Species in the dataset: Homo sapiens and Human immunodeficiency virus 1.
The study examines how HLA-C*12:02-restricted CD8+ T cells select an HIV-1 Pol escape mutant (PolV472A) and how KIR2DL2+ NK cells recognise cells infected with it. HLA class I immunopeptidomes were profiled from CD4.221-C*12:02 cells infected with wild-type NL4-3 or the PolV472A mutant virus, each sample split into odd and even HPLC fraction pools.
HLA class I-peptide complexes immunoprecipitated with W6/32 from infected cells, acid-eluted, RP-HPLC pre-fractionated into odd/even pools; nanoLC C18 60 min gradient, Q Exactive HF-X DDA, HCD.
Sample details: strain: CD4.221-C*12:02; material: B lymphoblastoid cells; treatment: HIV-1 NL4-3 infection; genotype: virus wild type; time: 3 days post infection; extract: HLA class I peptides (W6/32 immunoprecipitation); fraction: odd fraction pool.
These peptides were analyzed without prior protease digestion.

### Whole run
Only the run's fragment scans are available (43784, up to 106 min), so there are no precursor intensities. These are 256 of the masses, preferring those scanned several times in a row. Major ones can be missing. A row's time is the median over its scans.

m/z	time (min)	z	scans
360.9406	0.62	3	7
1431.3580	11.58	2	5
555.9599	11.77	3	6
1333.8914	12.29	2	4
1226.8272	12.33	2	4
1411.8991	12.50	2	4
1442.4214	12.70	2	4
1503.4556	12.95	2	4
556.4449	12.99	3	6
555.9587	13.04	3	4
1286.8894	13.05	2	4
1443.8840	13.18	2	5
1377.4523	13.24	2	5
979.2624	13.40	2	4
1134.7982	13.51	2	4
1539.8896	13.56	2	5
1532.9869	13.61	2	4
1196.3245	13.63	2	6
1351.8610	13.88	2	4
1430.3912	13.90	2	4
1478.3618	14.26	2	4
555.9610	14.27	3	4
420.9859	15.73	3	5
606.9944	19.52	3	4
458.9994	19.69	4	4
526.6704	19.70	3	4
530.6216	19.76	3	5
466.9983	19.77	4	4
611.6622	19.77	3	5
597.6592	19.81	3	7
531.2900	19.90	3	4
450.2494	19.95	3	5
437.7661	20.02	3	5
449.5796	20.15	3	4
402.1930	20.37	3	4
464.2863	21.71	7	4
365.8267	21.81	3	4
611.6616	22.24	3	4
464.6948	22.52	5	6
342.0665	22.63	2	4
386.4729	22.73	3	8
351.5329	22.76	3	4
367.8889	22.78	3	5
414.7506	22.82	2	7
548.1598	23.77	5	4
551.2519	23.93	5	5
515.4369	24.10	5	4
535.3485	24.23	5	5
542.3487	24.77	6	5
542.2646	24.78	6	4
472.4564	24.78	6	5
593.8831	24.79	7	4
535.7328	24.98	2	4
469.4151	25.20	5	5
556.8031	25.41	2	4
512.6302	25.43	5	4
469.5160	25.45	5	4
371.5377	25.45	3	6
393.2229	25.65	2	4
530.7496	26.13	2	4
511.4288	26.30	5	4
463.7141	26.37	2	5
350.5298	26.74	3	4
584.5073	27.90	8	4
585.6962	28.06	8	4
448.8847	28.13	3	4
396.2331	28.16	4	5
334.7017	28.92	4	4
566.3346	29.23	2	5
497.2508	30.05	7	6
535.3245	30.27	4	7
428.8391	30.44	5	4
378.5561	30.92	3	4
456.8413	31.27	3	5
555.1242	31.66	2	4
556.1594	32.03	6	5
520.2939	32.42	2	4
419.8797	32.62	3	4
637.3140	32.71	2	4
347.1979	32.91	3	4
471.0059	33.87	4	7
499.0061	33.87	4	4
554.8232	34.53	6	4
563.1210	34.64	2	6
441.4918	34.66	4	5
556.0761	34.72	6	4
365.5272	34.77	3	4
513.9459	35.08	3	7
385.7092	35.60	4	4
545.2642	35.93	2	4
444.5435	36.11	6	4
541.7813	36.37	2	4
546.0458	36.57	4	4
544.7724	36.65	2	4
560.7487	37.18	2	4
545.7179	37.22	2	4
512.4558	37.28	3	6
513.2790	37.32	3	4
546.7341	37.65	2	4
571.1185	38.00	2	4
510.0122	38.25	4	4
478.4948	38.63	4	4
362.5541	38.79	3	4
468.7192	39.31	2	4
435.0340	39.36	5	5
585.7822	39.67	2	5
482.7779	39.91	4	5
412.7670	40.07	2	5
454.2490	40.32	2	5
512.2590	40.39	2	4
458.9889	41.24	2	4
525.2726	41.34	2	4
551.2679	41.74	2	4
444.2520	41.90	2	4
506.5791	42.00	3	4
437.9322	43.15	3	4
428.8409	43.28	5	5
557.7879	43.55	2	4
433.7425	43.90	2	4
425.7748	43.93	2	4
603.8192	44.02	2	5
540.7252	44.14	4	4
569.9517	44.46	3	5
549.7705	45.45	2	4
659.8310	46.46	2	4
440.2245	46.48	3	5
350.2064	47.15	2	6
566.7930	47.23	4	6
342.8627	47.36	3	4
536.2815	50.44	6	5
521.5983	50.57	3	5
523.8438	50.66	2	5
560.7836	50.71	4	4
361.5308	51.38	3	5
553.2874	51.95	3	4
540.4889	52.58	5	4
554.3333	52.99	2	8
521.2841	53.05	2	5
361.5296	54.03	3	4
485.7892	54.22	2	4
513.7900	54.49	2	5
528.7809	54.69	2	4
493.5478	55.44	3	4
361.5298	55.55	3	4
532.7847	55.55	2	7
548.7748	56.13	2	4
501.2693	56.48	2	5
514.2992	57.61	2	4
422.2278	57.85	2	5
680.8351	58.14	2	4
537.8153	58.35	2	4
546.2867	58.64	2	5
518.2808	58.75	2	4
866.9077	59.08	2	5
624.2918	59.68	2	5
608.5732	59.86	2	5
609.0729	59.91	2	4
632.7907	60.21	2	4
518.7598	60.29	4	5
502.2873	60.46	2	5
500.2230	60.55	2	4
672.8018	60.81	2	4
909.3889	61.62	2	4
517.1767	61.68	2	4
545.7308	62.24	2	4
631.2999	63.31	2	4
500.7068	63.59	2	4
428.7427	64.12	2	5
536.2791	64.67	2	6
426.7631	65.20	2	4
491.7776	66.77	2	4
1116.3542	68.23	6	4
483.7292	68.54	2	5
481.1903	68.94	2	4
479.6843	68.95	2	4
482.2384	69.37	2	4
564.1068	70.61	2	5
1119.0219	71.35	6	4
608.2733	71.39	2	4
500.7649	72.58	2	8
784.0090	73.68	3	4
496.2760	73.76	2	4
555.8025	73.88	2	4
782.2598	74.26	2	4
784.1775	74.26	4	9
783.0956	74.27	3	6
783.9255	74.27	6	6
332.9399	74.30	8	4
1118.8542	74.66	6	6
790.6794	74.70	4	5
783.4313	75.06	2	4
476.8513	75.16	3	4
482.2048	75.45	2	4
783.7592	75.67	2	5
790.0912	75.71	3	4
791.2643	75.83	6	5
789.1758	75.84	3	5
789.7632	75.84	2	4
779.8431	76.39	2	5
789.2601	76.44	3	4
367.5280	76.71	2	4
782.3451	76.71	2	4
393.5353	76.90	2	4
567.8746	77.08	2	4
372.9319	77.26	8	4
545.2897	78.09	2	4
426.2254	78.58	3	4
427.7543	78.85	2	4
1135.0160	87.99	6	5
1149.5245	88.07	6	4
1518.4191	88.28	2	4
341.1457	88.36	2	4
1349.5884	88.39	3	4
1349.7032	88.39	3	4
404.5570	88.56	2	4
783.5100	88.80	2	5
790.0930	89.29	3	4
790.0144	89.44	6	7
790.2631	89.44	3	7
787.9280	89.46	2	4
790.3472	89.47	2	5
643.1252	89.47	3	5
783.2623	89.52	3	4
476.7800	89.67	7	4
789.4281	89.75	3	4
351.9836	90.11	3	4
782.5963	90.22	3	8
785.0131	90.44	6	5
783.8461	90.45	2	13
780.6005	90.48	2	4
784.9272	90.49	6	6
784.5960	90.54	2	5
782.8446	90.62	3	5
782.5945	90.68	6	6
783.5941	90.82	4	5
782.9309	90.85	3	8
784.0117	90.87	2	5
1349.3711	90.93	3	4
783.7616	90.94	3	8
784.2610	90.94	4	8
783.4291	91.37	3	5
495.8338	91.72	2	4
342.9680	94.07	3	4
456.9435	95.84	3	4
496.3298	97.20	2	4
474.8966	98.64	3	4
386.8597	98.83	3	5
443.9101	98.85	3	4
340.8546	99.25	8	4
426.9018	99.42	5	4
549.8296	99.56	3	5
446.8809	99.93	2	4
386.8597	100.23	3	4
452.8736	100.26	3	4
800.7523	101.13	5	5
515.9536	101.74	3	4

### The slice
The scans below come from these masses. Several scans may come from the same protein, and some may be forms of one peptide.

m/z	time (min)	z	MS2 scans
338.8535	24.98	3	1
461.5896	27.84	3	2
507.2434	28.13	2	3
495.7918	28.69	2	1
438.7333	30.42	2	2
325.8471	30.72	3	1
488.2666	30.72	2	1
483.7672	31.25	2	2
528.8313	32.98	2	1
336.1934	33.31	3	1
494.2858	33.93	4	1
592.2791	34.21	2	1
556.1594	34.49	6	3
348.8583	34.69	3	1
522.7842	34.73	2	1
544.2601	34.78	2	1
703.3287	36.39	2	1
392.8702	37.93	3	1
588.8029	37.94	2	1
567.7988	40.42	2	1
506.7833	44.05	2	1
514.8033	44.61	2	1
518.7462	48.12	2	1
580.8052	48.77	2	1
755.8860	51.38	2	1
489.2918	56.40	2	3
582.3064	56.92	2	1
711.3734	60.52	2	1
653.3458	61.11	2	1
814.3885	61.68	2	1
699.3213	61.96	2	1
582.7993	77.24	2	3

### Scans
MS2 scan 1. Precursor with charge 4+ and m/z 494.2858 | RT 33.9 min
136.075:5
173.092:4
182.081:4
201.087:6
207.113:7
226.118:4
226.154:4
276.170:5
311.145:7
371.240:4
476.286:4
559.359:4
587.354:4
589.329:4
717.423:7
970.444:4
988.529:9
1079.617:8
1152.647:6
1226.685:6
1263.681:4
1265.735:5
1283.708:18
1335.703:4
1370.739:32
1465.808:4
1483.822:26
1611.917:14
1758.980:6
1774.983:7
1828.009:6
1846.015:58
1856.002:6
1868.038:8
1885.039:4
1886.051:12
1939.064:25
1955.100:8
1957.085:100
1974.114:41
Rank 1: KSFKLSGFSFKKNKKEA, 0.99
Annotated peaks: 201.09 y2-H2O+, 276.17 internal FK, 371.24 internal KKN, 476.29 internal SFKL, 587.35 b5-NH3+, 589.33 y5+, 717.42 y6+, 1079.62 y9+, 1226.69 y10+, 1283.71 y11+, 1370.74 y12+, 1465.81 y13-H2O+, 1483.82 y13+, 1611.92 y14+, 1758.98 y15+, 1828.01 y16-H2O+, 1846.02 y16+, 1868.04 b16-NH3+, 1974.11 precursor+

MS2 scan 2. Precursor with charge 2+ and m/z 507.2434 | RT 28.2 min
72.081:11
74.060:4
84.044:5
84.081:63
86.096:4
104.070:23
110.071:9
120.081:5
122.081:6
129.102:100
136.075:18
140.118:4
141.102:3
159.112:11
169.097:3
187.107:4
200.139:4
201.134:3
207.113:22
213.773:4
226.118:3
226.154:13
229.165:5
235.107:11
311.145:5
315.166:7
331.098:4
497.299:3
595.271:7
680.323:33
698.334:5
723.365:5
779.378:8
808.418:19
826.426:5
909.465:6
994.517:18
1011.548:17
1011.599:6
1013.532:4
Rank 1: YAAQQHPQA, 0.80
Annotated peaks: 84.04 immonium Q-NH3, 110.07 immonium H, 136.08 immonium Y, 207.11 a2+, 235.11 b2+, 315.17 y3+, 779.38 y7+

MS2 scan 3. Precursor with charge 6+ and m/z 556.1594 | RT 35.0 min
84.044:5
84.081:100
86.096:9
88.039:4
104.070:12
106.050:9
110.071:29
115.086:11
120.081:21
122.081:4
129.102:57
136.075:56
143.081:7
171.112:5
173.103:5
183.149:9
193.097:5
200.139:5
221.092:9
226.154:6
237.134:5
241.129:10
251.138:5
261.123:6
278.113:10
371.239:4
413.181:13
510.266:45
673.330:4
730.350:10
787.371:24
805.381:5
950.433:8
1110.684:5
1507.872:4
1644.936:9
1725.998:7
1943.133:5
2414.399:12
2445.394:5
Rank 1: none found

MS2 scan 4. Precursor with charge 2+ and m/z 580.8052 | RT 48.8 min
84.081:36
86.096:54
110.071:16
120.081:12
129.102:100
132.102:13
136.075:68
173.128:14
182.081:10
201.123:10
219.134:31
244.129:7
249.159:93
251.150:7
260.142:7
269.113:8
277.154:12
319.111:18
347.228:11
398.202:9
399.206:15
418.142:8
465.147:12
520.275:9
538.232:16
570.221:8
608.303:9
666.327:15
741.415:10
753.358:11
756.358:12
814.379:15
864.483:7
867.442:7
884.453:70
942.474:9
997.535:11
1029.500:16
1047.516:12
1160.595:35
Rank 1: YIKDYMKSI, 0.99
Annotated peaks: 84.08 immonium K-NH3, 86.10 immonium L/I, 132.10 y1+, 136.08 immonium Y, 201.12 y2-H2O+, 219.13 y2+, 244.13 internal KD, 249.16 a2+, 260.14 internal MK, 277.15 b2+, 347.23 y3+, 520.28 b4+, 538.23 internal KDYM, 756.36 y6+, 814.38 b6+, 884.45 y7+, 942.47 b7+, 997.54 y8+, 1029.50 b8+, 1160.60 precursor+

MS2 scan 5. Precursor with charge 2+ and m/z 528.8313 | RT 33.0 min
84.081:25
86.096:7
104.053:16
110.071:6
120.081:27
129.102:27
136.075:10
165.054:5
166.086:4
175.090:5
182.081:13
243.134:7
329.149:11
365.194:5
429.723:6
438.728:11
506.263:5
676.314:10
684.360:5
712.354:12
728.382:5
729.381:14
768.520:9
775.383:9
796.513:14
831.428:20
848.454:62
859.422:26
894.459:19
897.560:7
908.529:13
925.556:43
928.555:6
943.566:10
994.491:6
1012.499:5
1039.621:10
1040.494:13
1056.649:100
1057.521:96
Rank 1: KGKRINVEL, 0.90
Annotated peaks: 84.08 immonium K-NH3, 86.10 immonium L/I, 243.13 y2-H2O+, 768.52 a7+, 796.51 b7+, 897.56 a8+, 908.53 b8-NH3+, 925.56 b8+, 928.56 y8+, 1056.65 precursor+

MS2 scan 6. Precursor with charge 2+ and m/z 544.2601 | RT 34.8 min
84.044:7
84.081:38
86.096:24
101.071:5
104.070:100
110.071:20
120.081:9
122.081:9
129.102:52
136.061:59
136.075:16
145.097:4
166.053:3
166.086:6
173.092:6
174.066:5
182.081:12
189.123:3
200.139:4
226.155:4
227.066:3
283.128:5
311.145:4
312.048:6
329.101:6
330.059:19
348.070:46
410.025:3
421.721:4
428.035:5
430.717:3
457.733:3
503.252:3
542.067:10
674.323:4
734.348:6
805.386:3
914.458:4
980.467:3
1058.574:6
Rank 1: TTREVM[+15.9949]ATY, 0.90
Annotated peaks: 84.04 immonium E-H2O, 136.08 immonium Y, 182.08 y1+, 283.13 y2+, 734.35 b6+, 805.39 b7+

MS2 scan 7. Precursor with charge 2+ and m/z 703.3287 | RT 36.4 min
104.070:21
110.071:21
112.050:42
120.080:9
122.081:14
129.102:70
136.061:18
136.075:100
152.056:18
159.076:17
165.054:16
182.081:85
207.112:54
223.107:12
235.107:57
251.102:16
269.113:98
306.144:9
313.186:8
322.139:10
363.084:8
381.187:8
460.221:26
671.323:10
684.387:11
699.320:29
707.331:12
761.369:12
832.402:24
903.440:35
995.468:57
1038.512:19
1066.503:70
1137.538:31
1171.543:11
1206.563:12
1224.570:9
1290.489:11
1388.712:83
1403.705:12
Rank 1: YAAQQHPQAAASY, 0.99
Annotated peaks: 110.07 immonium H, 136.08 immonium Y, 159.08 internal AS, 182.08 y1+, 207.11 a2+, 235.11 b2+, 251.10 y2-H2O+, 269.11 y2+, 306.14 b3+, 322.14 y3-H2O+, 671.32 a6+, 699.32 b6+, 707.33 y7+, 995.47 b9+, 1038.51 a10+, 1066.50 b10+, 1137.54 b11+, 1171.54 y11+, 1206.56 b12-H2O+, 1224.57 b12+

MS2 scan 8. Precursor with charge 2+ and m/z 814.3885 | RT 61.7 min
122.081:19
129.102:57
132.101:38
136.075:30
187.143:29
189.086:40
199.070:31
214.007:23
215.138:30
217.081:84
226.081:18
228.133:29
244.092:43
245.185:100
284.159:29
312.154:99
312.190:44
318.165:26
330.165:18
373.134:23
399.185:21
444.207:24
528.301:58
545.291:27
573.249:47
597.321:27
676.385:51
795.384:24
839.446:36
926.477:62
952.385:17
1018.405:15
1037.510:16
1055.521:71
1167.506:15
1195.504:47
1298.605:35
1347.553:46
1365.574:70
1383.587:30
Rank 1: DTLNEESYKDSTLI, 0.99
Annotated peaks: 132.10 y1+, 136.08 immonium Y, 187.14 internal TL-CO, 189.09 a2+, 199.07 b2-H2O+, 215.14 internal TL, 217.08 b2+, 226.08 internal NE-H2O, 228.13 internal LN, 244.09 internal NE, 245.19 y2+, 312.15 b3-H2O+, 330.17 b3+, 373.13 internal NEE, 444.21 b4+, 573.25 b5+, 676.39 y6+, 839.45 y7+, 926.48 y8+, 952.39 b8+, 1037.51 y9-H2O+, 1055.52 y9+, 1167.51 a10+, 1195.50 b10+, 1298.61 y11+, 1365.57 b12-H2O+, 1383.59 b12+

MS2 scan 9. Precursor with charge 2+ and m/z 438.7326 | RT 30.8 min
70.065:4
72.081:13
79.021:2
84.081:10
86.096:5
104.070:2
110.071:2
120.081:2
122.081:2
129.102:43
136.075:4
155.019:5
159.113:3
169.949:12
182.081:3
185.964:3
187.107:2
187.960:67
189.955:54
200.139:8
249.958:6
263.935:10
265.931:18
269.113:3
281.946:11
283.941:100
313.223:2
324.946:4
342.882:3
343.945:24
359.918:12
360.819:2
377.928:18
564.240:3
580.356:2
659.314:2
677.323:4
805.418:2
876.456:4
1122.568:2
Rank 1: AKLTGHSY, 0.90
Annotated peaks: 84.08 immonium K-NH3, 86.10 immonium L/I, 110.07 immonium H, 136.08 immonium Y, 182.08 y1+, 200.14 b2+, 269.11 y2+, 313.22 b3+, 564.24 y5+, 659.31 y6-H2O+, 677.32 y6+, 805.42 y7+, 876.46 precursor+

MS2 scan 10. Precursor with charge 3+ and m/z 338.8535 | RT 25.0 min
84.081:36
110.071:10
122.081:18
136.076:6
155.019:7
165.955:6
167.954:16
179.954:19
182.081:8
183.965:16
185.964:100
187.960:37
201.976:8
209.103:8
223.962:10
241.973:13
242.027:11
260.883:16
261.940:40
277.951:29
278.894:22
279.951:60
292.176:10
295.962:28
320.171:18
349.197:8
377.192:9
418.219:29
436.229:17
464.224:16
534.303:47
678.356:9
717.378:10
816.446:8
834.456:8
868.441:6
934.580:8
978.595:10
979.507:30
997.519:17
Rank 1: KAHGSPRVY, 0.90
Annotated peaks: 84.08 immonium K-NH3, 110.07 immonium H, 136.08 immonium Y, 182.08 y1+, 320.17 b3-NH3+, 377.19 b4-NH3+, 464.22 b5-NH3+, 534.30 y4+, 678.36 y6+, 717.38 b7-NH3+, 816.45 b8-NH3+, 868.44 y8-H2O+

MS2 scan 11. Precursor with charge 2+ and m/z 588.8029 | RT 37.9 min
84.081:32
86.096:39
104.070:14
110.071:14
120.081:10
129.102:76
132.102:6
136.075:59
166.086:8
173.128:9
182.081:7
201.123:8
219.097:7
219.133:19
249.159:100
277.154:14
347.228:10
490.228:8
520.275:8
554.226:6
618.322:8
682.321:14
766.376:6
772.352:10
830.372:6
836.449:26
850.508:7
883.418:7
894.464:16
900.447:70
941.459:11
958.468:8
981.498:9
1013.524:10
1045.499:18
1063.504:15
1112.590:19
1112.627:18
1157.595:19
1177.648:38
Compared with scan 4, the neutral mass is about 16.00 Da heavier. Shared peaks include scan 4's b2+, b4+, y1+, y2+ and y3+. Shifted by that mass: that scan's b6+ to 830.37, b7+ to 958.47, b8+ to 1045.50, y6+ to 772.35, y7+ to 900.45.
Rank 1: YIKDYM[+15.9949]KSI, 0.99
Annotated peaks: 84.08 immonium K-NH3, 86.10 immonium L/I, 132.10 y1+, 136.08 immonium Y, 201.12 y2-H2O+, 219.13 y2+, 249.16 a2+, 277.15 b2+, 347.23 y3+, 520.28 b4+, 554.23 internal KDYM[+15.9949], 766.38 b6-CH4SO+, 772.35 y6+, 830.37 b6+, 836.45 y7-CH4SO+, 883.42 y7-NH3+, 894.46 b7-CH4SO+, 900.45 y7+, 958.47 b7+, 981.50 b8-CH4SO+, 1013.52 y8+, 1045.50 b8+

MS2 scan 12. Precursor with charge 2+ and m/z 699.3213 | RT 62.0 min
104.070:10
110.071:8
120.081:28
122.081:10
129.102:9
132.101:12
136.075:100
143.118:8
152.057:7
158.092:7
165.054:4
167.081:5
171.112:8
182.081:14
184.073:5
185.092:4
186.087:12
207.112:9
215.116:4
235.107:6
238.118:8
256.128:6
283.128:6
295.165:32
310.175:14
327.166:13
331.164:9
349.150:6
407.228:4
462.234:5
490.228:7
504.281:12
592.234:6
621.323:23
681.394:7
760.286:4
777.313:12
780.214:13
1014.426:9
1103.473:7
Rank 1: NAYDGAGQPSAAYL, 0.90
Annotated peaks: 132.10 y1+, 136.08 immonium Y, 158.09 a2+, 167.08 internal PS-H2O, 185.09 internal PS, 186.09 b2+, 207.11 internal AY-CO, 235.11 internal AY, 238.12 internal PSA-H2O, 256.13 internal PSA, 295.17 y2+, 327.17 internal PSAA, 349.15 b3+, 490.23 internal PSAAY, 592.23 b6+, 621.32 y6+, 760.29 b8-NH3+, 777.31 b8+, 1014.43 b11-H2O+, 1103.47 b12+

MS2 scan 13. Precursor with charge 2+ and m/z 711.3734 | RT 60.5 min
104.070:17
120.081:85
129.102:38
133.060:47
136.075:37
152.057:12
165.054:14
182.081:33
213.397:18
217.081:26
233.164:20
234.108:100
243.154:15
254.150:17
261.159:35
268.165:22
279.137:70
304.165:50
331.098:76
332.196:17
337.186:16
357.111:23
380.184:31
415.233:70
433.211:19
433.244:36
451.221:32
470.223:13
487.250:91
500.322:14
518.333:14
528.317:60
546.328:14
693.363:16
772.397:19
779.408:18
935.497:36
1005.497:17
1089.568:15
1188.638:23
Rank 1: GVFIGKGFEPGVTN, 0.90
Annotated peaks: 120.08 immonium F, 129.10 a2+, 133.06 y1+, 217.08 y2-NH3+, 233.16 internal FI-CO, 234.11 y2+, 254.15 internal PGV, 261.16 internal FI, 304.17 b3+, 470.22 y5-NH3+, 487.25 y5+, 935.50 b9+, 1005.50 y10+, 1089.57 b11+, 1188.64 b12+

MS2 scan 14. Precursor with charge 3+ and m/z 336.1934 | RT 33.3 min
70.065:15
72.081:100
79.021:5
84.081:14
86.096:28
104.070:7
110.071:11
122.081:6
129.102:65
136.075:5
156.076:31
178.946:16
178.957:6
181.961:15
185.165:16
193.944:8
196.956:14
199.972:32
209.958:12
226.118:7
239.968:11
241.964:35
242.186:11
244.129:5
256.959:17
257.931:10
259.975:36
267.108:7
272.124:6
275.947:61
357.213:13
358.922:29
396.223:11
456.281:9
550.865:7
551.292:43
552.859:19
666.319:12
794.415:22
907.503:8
Rank 1: VLKDPGLQH, 0.99
Annotated peaks: 70.07 immonium P, 72.08 immonium V, 84.08 immonium K-NH3, 86.10 immonium L/I, 110.07 immonium H, 156.08 y1+, 185.17 a2+, 267.11 y2-NH3+, 357.21 internal LKD, 396.22 internal PGLQ, 456.28 b4+, 551.29 y5+, 666.32 y6+, 794.42 y7+, 907.50 y8+

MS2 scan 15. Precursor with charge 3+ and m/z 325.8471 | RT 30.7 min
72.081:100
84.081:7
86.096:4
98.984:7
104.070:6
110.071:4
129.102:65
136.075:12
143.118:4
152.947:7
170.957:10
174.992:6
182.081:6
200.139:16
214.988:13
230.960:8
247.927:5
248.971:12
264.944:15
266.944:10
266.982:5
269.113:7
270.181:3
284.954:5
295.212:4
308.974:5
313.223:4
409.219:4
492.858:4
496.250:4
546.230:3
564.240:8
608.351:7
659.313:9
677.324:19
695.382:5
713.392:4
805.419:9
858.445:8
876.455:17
Against scan 9, this peptide measures about 99.07 Da heavier. Recurring here: scan 9's y1+, y2+, y5+, y6+ and y7+.
Rank 1: VAKLTGHSY, 0.99
Annotated peaks: 72.08 immonium V, 84.08 immonium K-NH3, 86.10 immonium L/I, 110.07 immonium H, 136.08 immonium Y, 143.12 a2+, 182.08 y1+, 200.14 internal AK, 269.11 y2+, 313.22 internal AKL, 409.22 internal LTGH, 546.23 y5-H2O+, 564.24 y5+, 659.31 y6-H2O+, 677.32 y6+, 805.42 y7+, 858.45 y8-H2O+, 876.46 y8+

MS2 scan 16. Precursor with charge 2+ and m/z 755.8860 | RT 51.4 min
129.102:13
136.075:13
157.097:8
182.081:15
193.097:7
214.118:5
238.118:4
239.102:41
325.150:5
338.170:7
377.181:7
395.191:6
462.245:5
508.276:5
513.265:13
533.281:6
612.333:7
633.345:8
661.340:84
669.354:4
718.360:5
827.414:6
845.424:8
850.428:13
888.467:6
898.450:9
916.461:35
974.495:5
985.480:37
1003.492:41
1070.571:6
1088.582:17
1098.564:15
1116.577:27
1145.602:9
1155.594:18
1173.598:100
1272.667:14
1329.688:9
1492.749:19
Rank 1: AAYRAQPSASLGVGY, 0.99
Annotated peaks: 129.10 internal GV-CO, 136.08 immonium Y, 157.10 internal GV, 182.08 y1+, 214.12 internal GVG, 239.10 y2+, 338.17 y3+, 377.18 y4-H2O+, 395.19 y4+, 462.25 b4+, 508.28 y5+, 513.27 internal PSASLG, 533.28 b5+, 633.35 a6+, 661.34 b6+, 827.41 b8-H2O+, 845.42 b8+, 850.43 y9+, 888.47 a9+, 898.45 b9-H2O+, 916.46 b9+, 985.48 b10-H2O+, 1003.49 b10+, 1088.58 a11+, 1098.56 b11-H2O+, 1116.58 b11+, 1145.60 a12+, 1155.59 b12-H2O+, 1173.60 b12+, 1272.67 b13+, 1329.69 b14+

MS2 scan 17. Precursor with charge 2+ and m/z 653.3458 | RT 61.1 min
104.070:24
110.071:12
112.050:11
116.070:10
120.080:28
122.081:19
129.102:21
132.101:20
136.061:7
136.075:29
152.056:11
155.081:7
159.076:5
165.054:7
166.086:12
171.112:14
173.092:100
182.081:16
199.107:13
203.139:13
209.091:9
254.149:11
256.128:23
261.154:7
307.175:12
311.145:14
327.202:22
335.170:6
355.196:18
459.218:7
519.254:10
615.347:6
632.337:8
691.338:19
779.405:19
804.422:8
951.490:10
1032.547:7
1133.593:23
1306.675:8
Rank 1: TPGVFIGKGFEPG, 0.99
Annotated peaks: 120.08 immonium F, 155.08 y2-H2O+, 171.11 a2+, 173.09 y2+, 199.11 b2+, 254.15 internal PGV, 256.13 b3+, 327.20 a4+, 355.20 b4+, 615.35 b6+, 691.34 y7+, 804.42 y8+, 951.49 y9+, 1032.55 y10-H2O+, 1133.59 b11+

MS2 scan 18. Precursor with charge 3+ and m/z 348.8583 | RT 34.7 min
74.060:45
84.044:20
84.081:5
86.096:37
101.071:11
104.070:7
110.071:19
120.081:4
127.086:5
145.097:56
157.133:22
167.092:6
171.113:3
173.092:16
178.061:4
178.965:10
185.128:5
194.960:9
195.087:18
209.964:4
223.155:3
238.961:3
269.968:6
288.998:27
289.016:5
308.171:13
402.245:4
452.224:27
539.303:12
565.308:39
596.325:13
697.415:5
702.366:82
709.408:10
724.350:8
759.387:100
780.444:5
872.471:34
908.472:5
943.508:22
Rank 1: TAIGHINRY, 0.99
Annotated peaks: 74.06 a1+, 86.10 immonium L/I, 110.07 immonium H, 145.10 a2+, 157.13 internal AI-CO, 167.09 internal GH-CO, 171.11 internal IG, 173.09 b2+, 185.13 internal AI, 195.09 internal GH, 308.17 internal IGH, 452.22 y3+, 565.31 y4+, 702.37 y5+, 759.39 y6+, 872.47 y7+, 943.51 y8+

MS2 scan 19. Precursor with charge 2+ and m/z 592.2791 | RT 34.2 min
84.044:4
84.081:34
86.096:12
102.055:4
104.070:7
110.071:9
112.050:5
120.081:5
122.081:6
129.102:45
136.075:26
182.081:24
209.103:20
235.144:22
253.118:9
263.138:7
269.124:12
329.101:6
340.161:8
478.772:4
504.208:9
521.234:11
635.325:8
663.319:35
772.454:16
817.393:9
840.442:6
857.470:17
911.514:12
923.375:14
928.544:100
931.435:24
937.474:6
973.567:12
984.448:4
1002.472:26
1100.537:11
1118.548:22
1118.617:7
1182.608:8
Rank 1: ASYRGQPGNAY, 0.90
Annotated peaks: 84.04 immonium Q-NH3, 136.08 immonium Y, 182.08 y1+, 253.12 y2+, 269.12 internal PGN, 340.16 internal GQPG, 504.21 y5-NH3+, 521.23 y5+, 635.33 a6+, 663.32 b6+, 817.39 b8+, 931.44 b9+, 1002.47 b10+

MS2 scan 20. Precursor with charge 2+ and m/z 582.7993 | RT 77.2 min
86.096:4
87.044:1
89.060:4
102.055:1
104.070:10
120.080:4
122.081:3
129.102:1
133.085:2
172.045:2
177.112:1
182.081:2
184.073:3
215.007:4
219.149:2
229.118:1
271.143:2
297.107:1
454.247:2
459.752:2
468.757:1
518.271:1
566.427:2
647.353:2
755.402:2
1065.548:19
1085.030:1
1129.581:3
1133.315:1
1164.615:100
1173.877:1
Rank 1: none found

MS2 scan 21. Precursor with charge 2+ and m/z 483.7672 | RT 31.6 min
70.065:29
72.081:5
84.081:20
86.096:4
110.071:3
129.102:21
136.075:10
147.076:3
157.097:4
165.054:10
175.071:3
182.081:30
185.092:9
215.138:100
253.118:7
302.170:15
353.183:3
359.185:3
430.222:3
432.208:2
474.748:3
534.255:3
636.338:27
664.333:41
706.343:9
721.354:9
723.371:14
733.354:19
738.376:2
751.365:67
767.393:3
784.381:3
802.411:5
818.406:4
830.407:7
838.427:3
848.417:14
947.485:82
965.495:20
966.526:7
Rank 1: KAFGEKSSL, 0.75
Annotated peaks: 84.08 immonium K-NH3, 86.10 immonium L/I, 767.39 y7+, 818.41 b8-NH3+, 838.43 y8+, 966.53 precursor+

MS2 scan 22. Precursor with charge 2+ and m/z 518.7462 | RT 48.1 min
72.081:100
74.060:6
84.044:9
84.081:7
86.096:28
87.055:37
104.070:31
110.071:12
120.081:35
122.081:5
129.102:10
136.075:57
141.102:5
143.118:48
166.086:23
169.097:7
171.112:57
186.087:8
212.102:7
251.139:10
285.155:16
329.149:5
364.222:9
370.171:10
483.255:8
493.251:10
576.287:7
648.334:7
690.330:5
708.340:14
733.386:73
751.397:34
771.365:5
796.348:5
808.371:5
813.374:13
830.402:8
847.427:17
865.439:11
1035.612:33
Rank 1: HINGATNYF, 0.90
Annotated peaks: 74.06 immonium T, 86.10 immonium L/I, 87.06 immonium N, 110.07 immonium H, 120.08 immonium F, 136.08 immonium Y, 166.09 y1+, 285.16 internal ING, 329.15 y2+, 493.25 b5+, 576.29 b6-H2O+, 690.33 b7-H2O+, 708.34 b7+

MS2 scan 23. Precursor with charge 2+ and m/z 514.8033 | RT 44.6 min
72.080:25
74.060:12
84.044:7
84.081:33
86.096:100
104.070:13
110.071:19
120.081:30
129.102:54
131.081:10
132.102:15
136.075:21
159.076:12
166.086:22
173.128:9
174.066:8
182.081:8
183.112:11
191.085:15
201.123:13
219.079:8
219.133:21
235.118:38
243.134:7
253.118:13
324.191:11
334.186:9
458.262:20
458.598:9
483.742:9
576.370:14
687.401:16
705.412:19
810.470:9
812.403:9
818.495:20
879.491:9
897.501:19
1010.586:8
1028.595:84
Rank 1: [-17.0265]-QVIEKTKSL, 0.99
Annotated peaks: 72.08 immonium V, 74.06 immonium T, 84.04 a1+, 84.08 immonium K-NH3, 86.10 immonium L/I, 132.10 y1+, 183.11 a2+, 201.12 y2-H2O+, 219.13 y2+, 324.19 b3+, 576.37 y5+, 687.40 y6-H2O+, 705.41 y6+, 810.47 b7+, 818.50 y7+, 879.49 b8-H2O+, 897.50 b8+, 1028.60 precursor+

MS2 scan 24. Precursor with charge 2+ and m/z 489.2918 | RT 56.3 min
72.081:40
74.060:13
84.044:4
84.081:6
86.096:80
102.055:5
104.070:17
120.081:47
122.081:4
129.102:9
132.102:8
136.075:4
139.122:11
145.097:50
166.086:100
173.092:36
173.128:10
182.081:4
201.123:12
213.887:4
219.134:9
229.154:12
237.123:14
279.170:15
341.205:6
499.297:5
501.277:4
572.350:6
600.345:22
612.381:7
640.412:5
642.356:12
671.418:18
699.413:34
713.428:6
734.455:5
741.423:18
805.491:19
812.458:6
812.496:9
Rank 1: TAATRVVIF, 0.99
Annotated peaks: 72.08 immonium V, 74.06 a1+, 86.10 immonium L/I, 120.08 immonium F, 145.10 a2+, 166.09 y1+, 173.09 b2+, 279.17 y2+, 341.21 b7-H2O++, 501.28 b5+, 572.35 a6+, 600.35 b6+, 671.42 a7+, 699.41 b7+, 734.46 y6+, 805.49 y7+, 812.50 b8+

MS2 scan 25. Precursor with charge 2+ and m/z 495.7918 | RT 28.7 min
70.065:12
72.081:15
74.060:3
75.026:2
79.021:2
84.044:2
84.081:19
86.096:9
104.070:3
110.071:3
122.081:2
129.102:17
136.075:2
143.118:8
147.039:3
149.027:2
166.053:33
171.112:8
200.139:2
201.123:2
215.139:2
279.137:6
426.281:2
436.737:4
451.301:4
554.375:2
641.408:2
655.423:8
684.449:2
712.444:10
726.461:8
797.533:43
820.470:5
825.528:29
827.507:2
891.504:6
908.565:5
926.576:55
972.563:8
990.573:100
Rank 1: VAVRKSAIM[+15.9949], 0.99
Annotated peaks: 72.08 immonium V, 84.08 immonium K-NH3, 86.10 immonium L/I, 143.12 a2+, 166.05 y1+, 171.11 b2+, 215.14 y2-CH4SO+, 279.14 y2+, 426.28 b4+, 554.38 b5+, 641.41 b6+, 684.45 a7+, 712.44 b7+, 797.53 a8+, 820.47 y7+, 825.53 b8+, 827.51 y8-CH4SO+, 891.50 y8+, 990.57 precursor+

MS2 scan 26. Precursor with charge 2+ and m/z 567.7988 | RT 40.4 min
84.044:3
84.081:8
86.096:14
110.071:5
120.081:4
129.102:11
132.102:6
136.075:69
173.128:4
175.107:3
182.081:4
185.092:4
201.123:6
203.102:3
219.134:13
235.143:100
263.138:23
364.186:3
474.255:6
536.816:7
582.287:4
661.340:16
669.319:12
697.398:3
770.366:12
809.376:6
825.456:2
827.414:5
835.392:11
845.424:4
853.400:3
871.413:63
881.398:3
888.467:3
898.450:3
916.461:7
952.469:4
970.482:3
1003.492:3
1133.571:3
Compared with scan 16, the neutral mass is about 376.17 Da lighter. Shared peaks include that scan's b6+, b8+, b9+ and b10+. Shifted by that mass: that scan's y5+ to 132.10 (y1+ here), y9+ to 474.26 (y5+ here).
Rank 1: AAYRAQPSASL, 0.90
Annotated peaks: 84.04 immonium Q-NH3, 86.10 immonium L/I, 132.10 y1+, 136.08 immonium Y, 201.12 y2-H2O+, 219.13 y2+, 474.26 y5+, 661.34 b6+, 827.41 b8-H2O+, 845.42 b8+, 888.47 a9+, 898.45 b9-H2O+, 916.46 b9+, 1003.49 b10+

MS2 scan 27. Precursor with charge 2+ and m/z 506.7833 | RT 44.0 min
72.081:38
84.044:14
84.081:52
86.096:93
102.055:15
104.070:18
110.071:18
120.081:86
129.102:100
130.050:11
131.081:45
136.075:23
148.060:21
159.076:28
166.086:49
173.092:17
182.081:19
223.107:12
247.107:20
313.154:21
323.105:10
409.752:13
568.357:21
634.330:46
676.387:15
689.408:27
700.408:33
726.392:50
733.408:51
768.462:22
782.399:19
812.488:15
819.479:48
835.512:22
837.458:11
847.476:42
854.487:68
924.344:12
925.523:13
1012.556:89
Rank 1: SAKSRVAFF, 0.99
Annotated peaks: 72.08 immonium V, 84.08 immonium K-NH3, 120.08 immonium F, 131.08 a2+, 159.08 b2+, 166.09 y1+, 313.15 y2+, 700.41 b7+, 726.39 y6+, 819.48 a8+, 837.46 y7-NH3+, 847.48 b8+, 854.49 y7+, 925.52 y8+, 1012.56 precursor+

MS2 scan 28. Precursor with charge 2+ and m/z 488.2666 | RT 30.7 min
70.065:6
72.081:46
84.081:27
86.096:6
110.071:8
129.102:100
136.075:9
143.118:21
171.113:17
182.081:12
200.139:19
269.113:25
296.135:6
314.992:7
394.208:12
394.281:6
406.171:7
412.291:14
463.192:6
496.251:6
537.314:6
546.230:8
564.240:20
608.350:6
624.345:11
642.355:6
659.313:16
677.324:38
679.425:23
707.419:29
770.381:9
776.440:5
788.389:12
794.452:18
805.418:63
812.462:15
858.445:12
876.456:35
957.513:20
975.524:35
Same neutral mass as scan 15, at another charge and at about the same time. Shared peaks include that scan's y1+, y2+, y5+, y6+, y7+ and y8+.
Rank 1: VAKLTGHSY, 0.99
Annotated peaks: 72.08 immonium V, 84.08 immonium K-NH3, 86.10 immonium L/I, 110.07 immonium H, 136.08 immonium Y, 143.12 a2+, 171.11 b2+, 182.08 y1+, 200.14 internal AK, 269.11 y2+, 296.14 internal TGH, 394.21 y7-H2O++, 394.28 b4-H2O+, 406.17 y3+, 412.29 b4+, 463.19 y4+, 546.23 y5-H2O+, 564.24 y5+, 659.31 y6-H2O+, 677.32 y6+, 679.43 a7+, 707.42 b7+, 776.44 b8-H2O+, 788.39 y7-NH3+, 794.45 b8+, 805.42 y7+, 858.45 y8-H2O+, 876.46 y8+, 975.52 precursor+

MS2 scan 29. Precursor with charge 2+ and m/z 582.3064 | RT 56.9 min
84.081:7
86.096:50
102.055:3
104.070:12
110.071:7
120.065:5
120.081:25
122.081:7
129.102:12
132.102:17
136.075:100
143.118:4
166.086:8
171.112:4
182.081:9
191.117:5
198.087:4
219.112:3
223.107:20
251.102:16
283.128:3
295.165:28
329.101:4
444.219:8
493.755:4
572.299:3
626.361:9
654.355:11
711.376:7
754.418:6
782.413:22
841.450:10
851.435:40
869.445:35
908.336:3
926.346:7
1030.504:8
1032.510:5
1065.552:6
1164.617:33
Rank 1: TARDPLGASYL, 0.99
Annotated peaks: 86.10 immonium L/I, 132.10 y1+, 136.08 immonium Y, 143.12 internal LG-CO, 171.11 internal LG, 223.11 internal SY-CO, 251.10 internal SY, 295.17 y2+, 444.22 b4+, 626.36 a6+, 654.36 b6+, 711.38 b7+, 754.42 a8+, 782.41 b8+, 841.45 a9+, 851.44 b9-H2O+, 869.45 b9+, 1032.51 b10+

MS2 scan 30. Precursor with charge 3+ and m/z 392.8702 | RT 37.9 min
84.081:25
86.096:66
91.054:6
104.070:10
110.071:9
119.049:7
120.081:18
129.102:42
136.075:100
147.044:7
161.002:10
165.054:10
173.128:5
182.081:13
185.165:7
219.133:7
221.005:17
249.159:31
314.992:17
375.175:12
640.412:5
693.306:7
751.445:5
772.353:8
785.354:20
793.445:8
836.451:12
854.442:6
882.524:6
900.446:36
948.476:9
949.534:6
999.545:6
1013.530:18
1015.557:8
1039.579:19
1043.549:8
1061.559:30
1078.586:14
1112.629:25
Same neutral mass as scan 11, in a different charge state and at about the same time. The peaks in common include scan 11's y2+, y6+, y7+ and y8+.
Rank 1: YIKDYM[+15.9949]KSI, 0.99
Annotated peaks: 84.08 immonium K-NH3, 86.10 immonium L/I, 136.08 immonium Y, 219.13 y2+, 249.16 a2+, 772.35 y6+, 836.45 y7-CH4SO+, 900.45 y7+, 949.53 y8-CH4SO+, 1013.53 y8+

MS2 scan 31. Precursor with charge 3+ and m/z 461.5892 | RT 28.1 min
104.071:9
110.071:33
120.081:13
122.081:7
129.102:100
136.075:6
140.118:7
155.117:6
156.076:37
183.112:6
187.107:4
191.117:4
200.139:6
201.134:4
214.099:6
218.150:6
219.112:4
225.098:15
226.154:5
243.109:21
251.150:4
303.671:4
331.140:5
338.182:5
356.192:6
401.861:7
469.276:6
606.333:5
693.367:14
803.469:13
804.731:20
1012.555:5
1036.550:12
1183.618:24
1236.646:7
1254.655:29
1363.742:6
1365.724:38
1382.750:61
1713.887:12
Rank 1: KAFSQKSHLISH, 0.99
Annotated peaks: 110.07 immonium H, 120.08 immonium F, 156.08 y1+, 183.11 b2-NH3+, 191.12 internal AF-CO, 200.14 b2+, 219.11 internal AF, 225.10 y2-H2O+, 243.11 y2+, 251.15 internal HL, 303.67 y5++, 338.18 y3-H2O+, 356.19 y3+, 469.28 y4+, 606.33 y5+, 693.37 y6+, 1036.55 y9+, 1183.62 y10+, 1236.65 y11-H2O+, 1254.66 y11+, 1382.75 precursor+

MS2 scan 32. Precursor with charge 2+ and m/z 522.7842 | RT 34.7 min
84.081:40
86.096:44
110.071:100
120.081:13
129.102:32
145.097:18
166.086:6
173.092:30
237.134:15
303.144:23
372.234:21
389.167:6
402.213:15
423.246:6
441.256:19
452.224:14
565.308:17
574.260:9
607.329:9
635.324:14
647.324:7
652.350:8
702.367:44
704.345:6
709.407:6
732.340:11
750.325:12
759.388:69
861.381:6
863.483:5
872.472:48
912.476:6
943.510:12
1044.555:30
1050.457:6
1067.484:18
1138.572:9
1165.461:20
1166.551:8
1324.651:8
Same neutral mass as scan 18, at another charge and at about the same time. Shared peaks include that scan's b2+, y3+, y4+, y5+, y6+, y7+ and y8+.
Rank 1: TAIGHINRY, 0.99
Annotated peaks: 86.10 immonium L/I, 110.07 immonium H, 145.10 a2+, 173.09 b2+, 452.22 y3+, 565.31 y4+, 702.37 y5+, 759.39 y6+, 863.48 b8+, 872.47 y7+, 943.51 y8+, 1044.56 precursor+

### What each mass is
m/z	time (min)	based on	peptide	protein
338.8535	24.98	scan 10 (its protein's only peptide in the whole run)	KAHGSPRVY	CLEC17A (rests on one peptide)
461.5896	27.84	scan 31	KAFSQKSHLISH	ZNF84
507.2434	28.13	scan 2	YAAQQHPQA (uncertain)	RBM14, if the peptide is right
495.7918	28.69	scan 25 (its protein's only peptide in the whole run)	VAVRKSAIM[+15.9949]	ACOX1 (rests on one peptide)
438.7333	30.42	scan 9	AKLTGHSY	FZR1
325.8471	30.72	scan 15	VAKLTGHSY	FZR1
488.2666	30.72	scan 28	VAKLTGHSY	FZR1
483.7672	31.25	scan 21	KAFGEKSSL (uncertain)	ZNF84, if the peptide is right
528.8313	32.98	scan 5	KGKRINVEL	RBM14
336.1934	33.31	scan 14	VLKDPGLQH	LTN1
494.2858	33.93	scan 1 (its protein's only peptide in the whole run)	KSFKLSGFSFKKNKKEA	MARCKS (rests on one peptide)
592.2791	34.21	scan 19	ASYRGQPGNAY	RBM14
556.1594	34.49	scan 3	unknown	-
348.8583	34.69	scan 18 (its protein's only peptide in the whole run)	TAIGHINRY	DICER1 (rests on one peptide)
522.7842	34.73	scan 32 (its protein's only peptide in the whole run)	TAIGHINRY	DICER1 (rests on one peptide)
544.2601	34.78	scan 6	TTREVM[+15.9949]ATY	LTN1
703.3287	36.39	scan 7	YAAQQHPQAAASY	RBM14
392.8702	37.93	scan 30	YIKDYM[+15.9949]KSI	TPT1 (or a close relative)
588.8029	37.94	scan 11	YIKDYM[+15.9949]KSI	TPT1 (or a close relative)
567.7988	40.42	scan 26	AAYRAQPSASL	RBM14
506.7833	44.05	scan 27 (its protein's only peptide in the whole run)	SAKSRVAFF	NF2 (rests on one peptide)
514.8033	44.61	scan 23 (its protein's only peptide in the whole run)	[-17.0265]-QVIEKTKSL	EIF3E (rests on one peptide)
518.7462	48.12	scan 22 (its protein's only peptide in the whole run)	HINGATNYF	MB21D2 (rests on one peptide)
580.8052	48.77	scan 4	YIKDYMKSI	TPT1 (or a close relative)
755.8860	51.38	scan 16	AAYRAQPSASLGVGY	RBM14
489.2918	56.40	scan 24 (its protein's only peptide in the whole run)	TAATRVVIF	ERCC6L (rests on one peptide)
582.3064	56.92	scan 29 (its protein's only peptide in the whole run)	TARDPLGASYL	HERC2 (rests on one peptide)
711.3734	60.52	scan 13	GVFIGKGFEPGVTN	POSTN
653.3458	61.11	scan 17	TPGVFIGKGFEPG	POSTN
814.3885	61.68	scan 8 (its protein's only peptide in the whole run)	DTLNEESYKDSTLI	YWHAB (rests on one peptide)
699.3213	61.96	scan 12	NAYDGAGQPSAAYL	RBM14
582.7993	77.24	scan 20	unknown	-

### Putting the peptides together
- Scans 5, 7, 12, 16, 19 and 26: 6 peptides of RNA-binding protein 14 (RBM14, Q96PK6). These scans cover residues 138-146, 247-261 and 528-559 of its 669 residues. Scan 2 may belong here too.
- Scans 6 and 14: 2 peptides of E3 ubiquitin-protein ligase listerin (LTN1, O94822). These scans cover residues 445-453 and 1631-1639 of its 1766 residues.
- Scans 9, 15 and 28: 2 peptides of Fizzy-related protein homolog (FZR1, Q9UM11). These scans cover residues 436-444 of its 496 residues.
- Scans 13 and 17: 2 peptides of Periostin (POSTN, Q15063). These scans cover residues 568-583 of its 836 residues.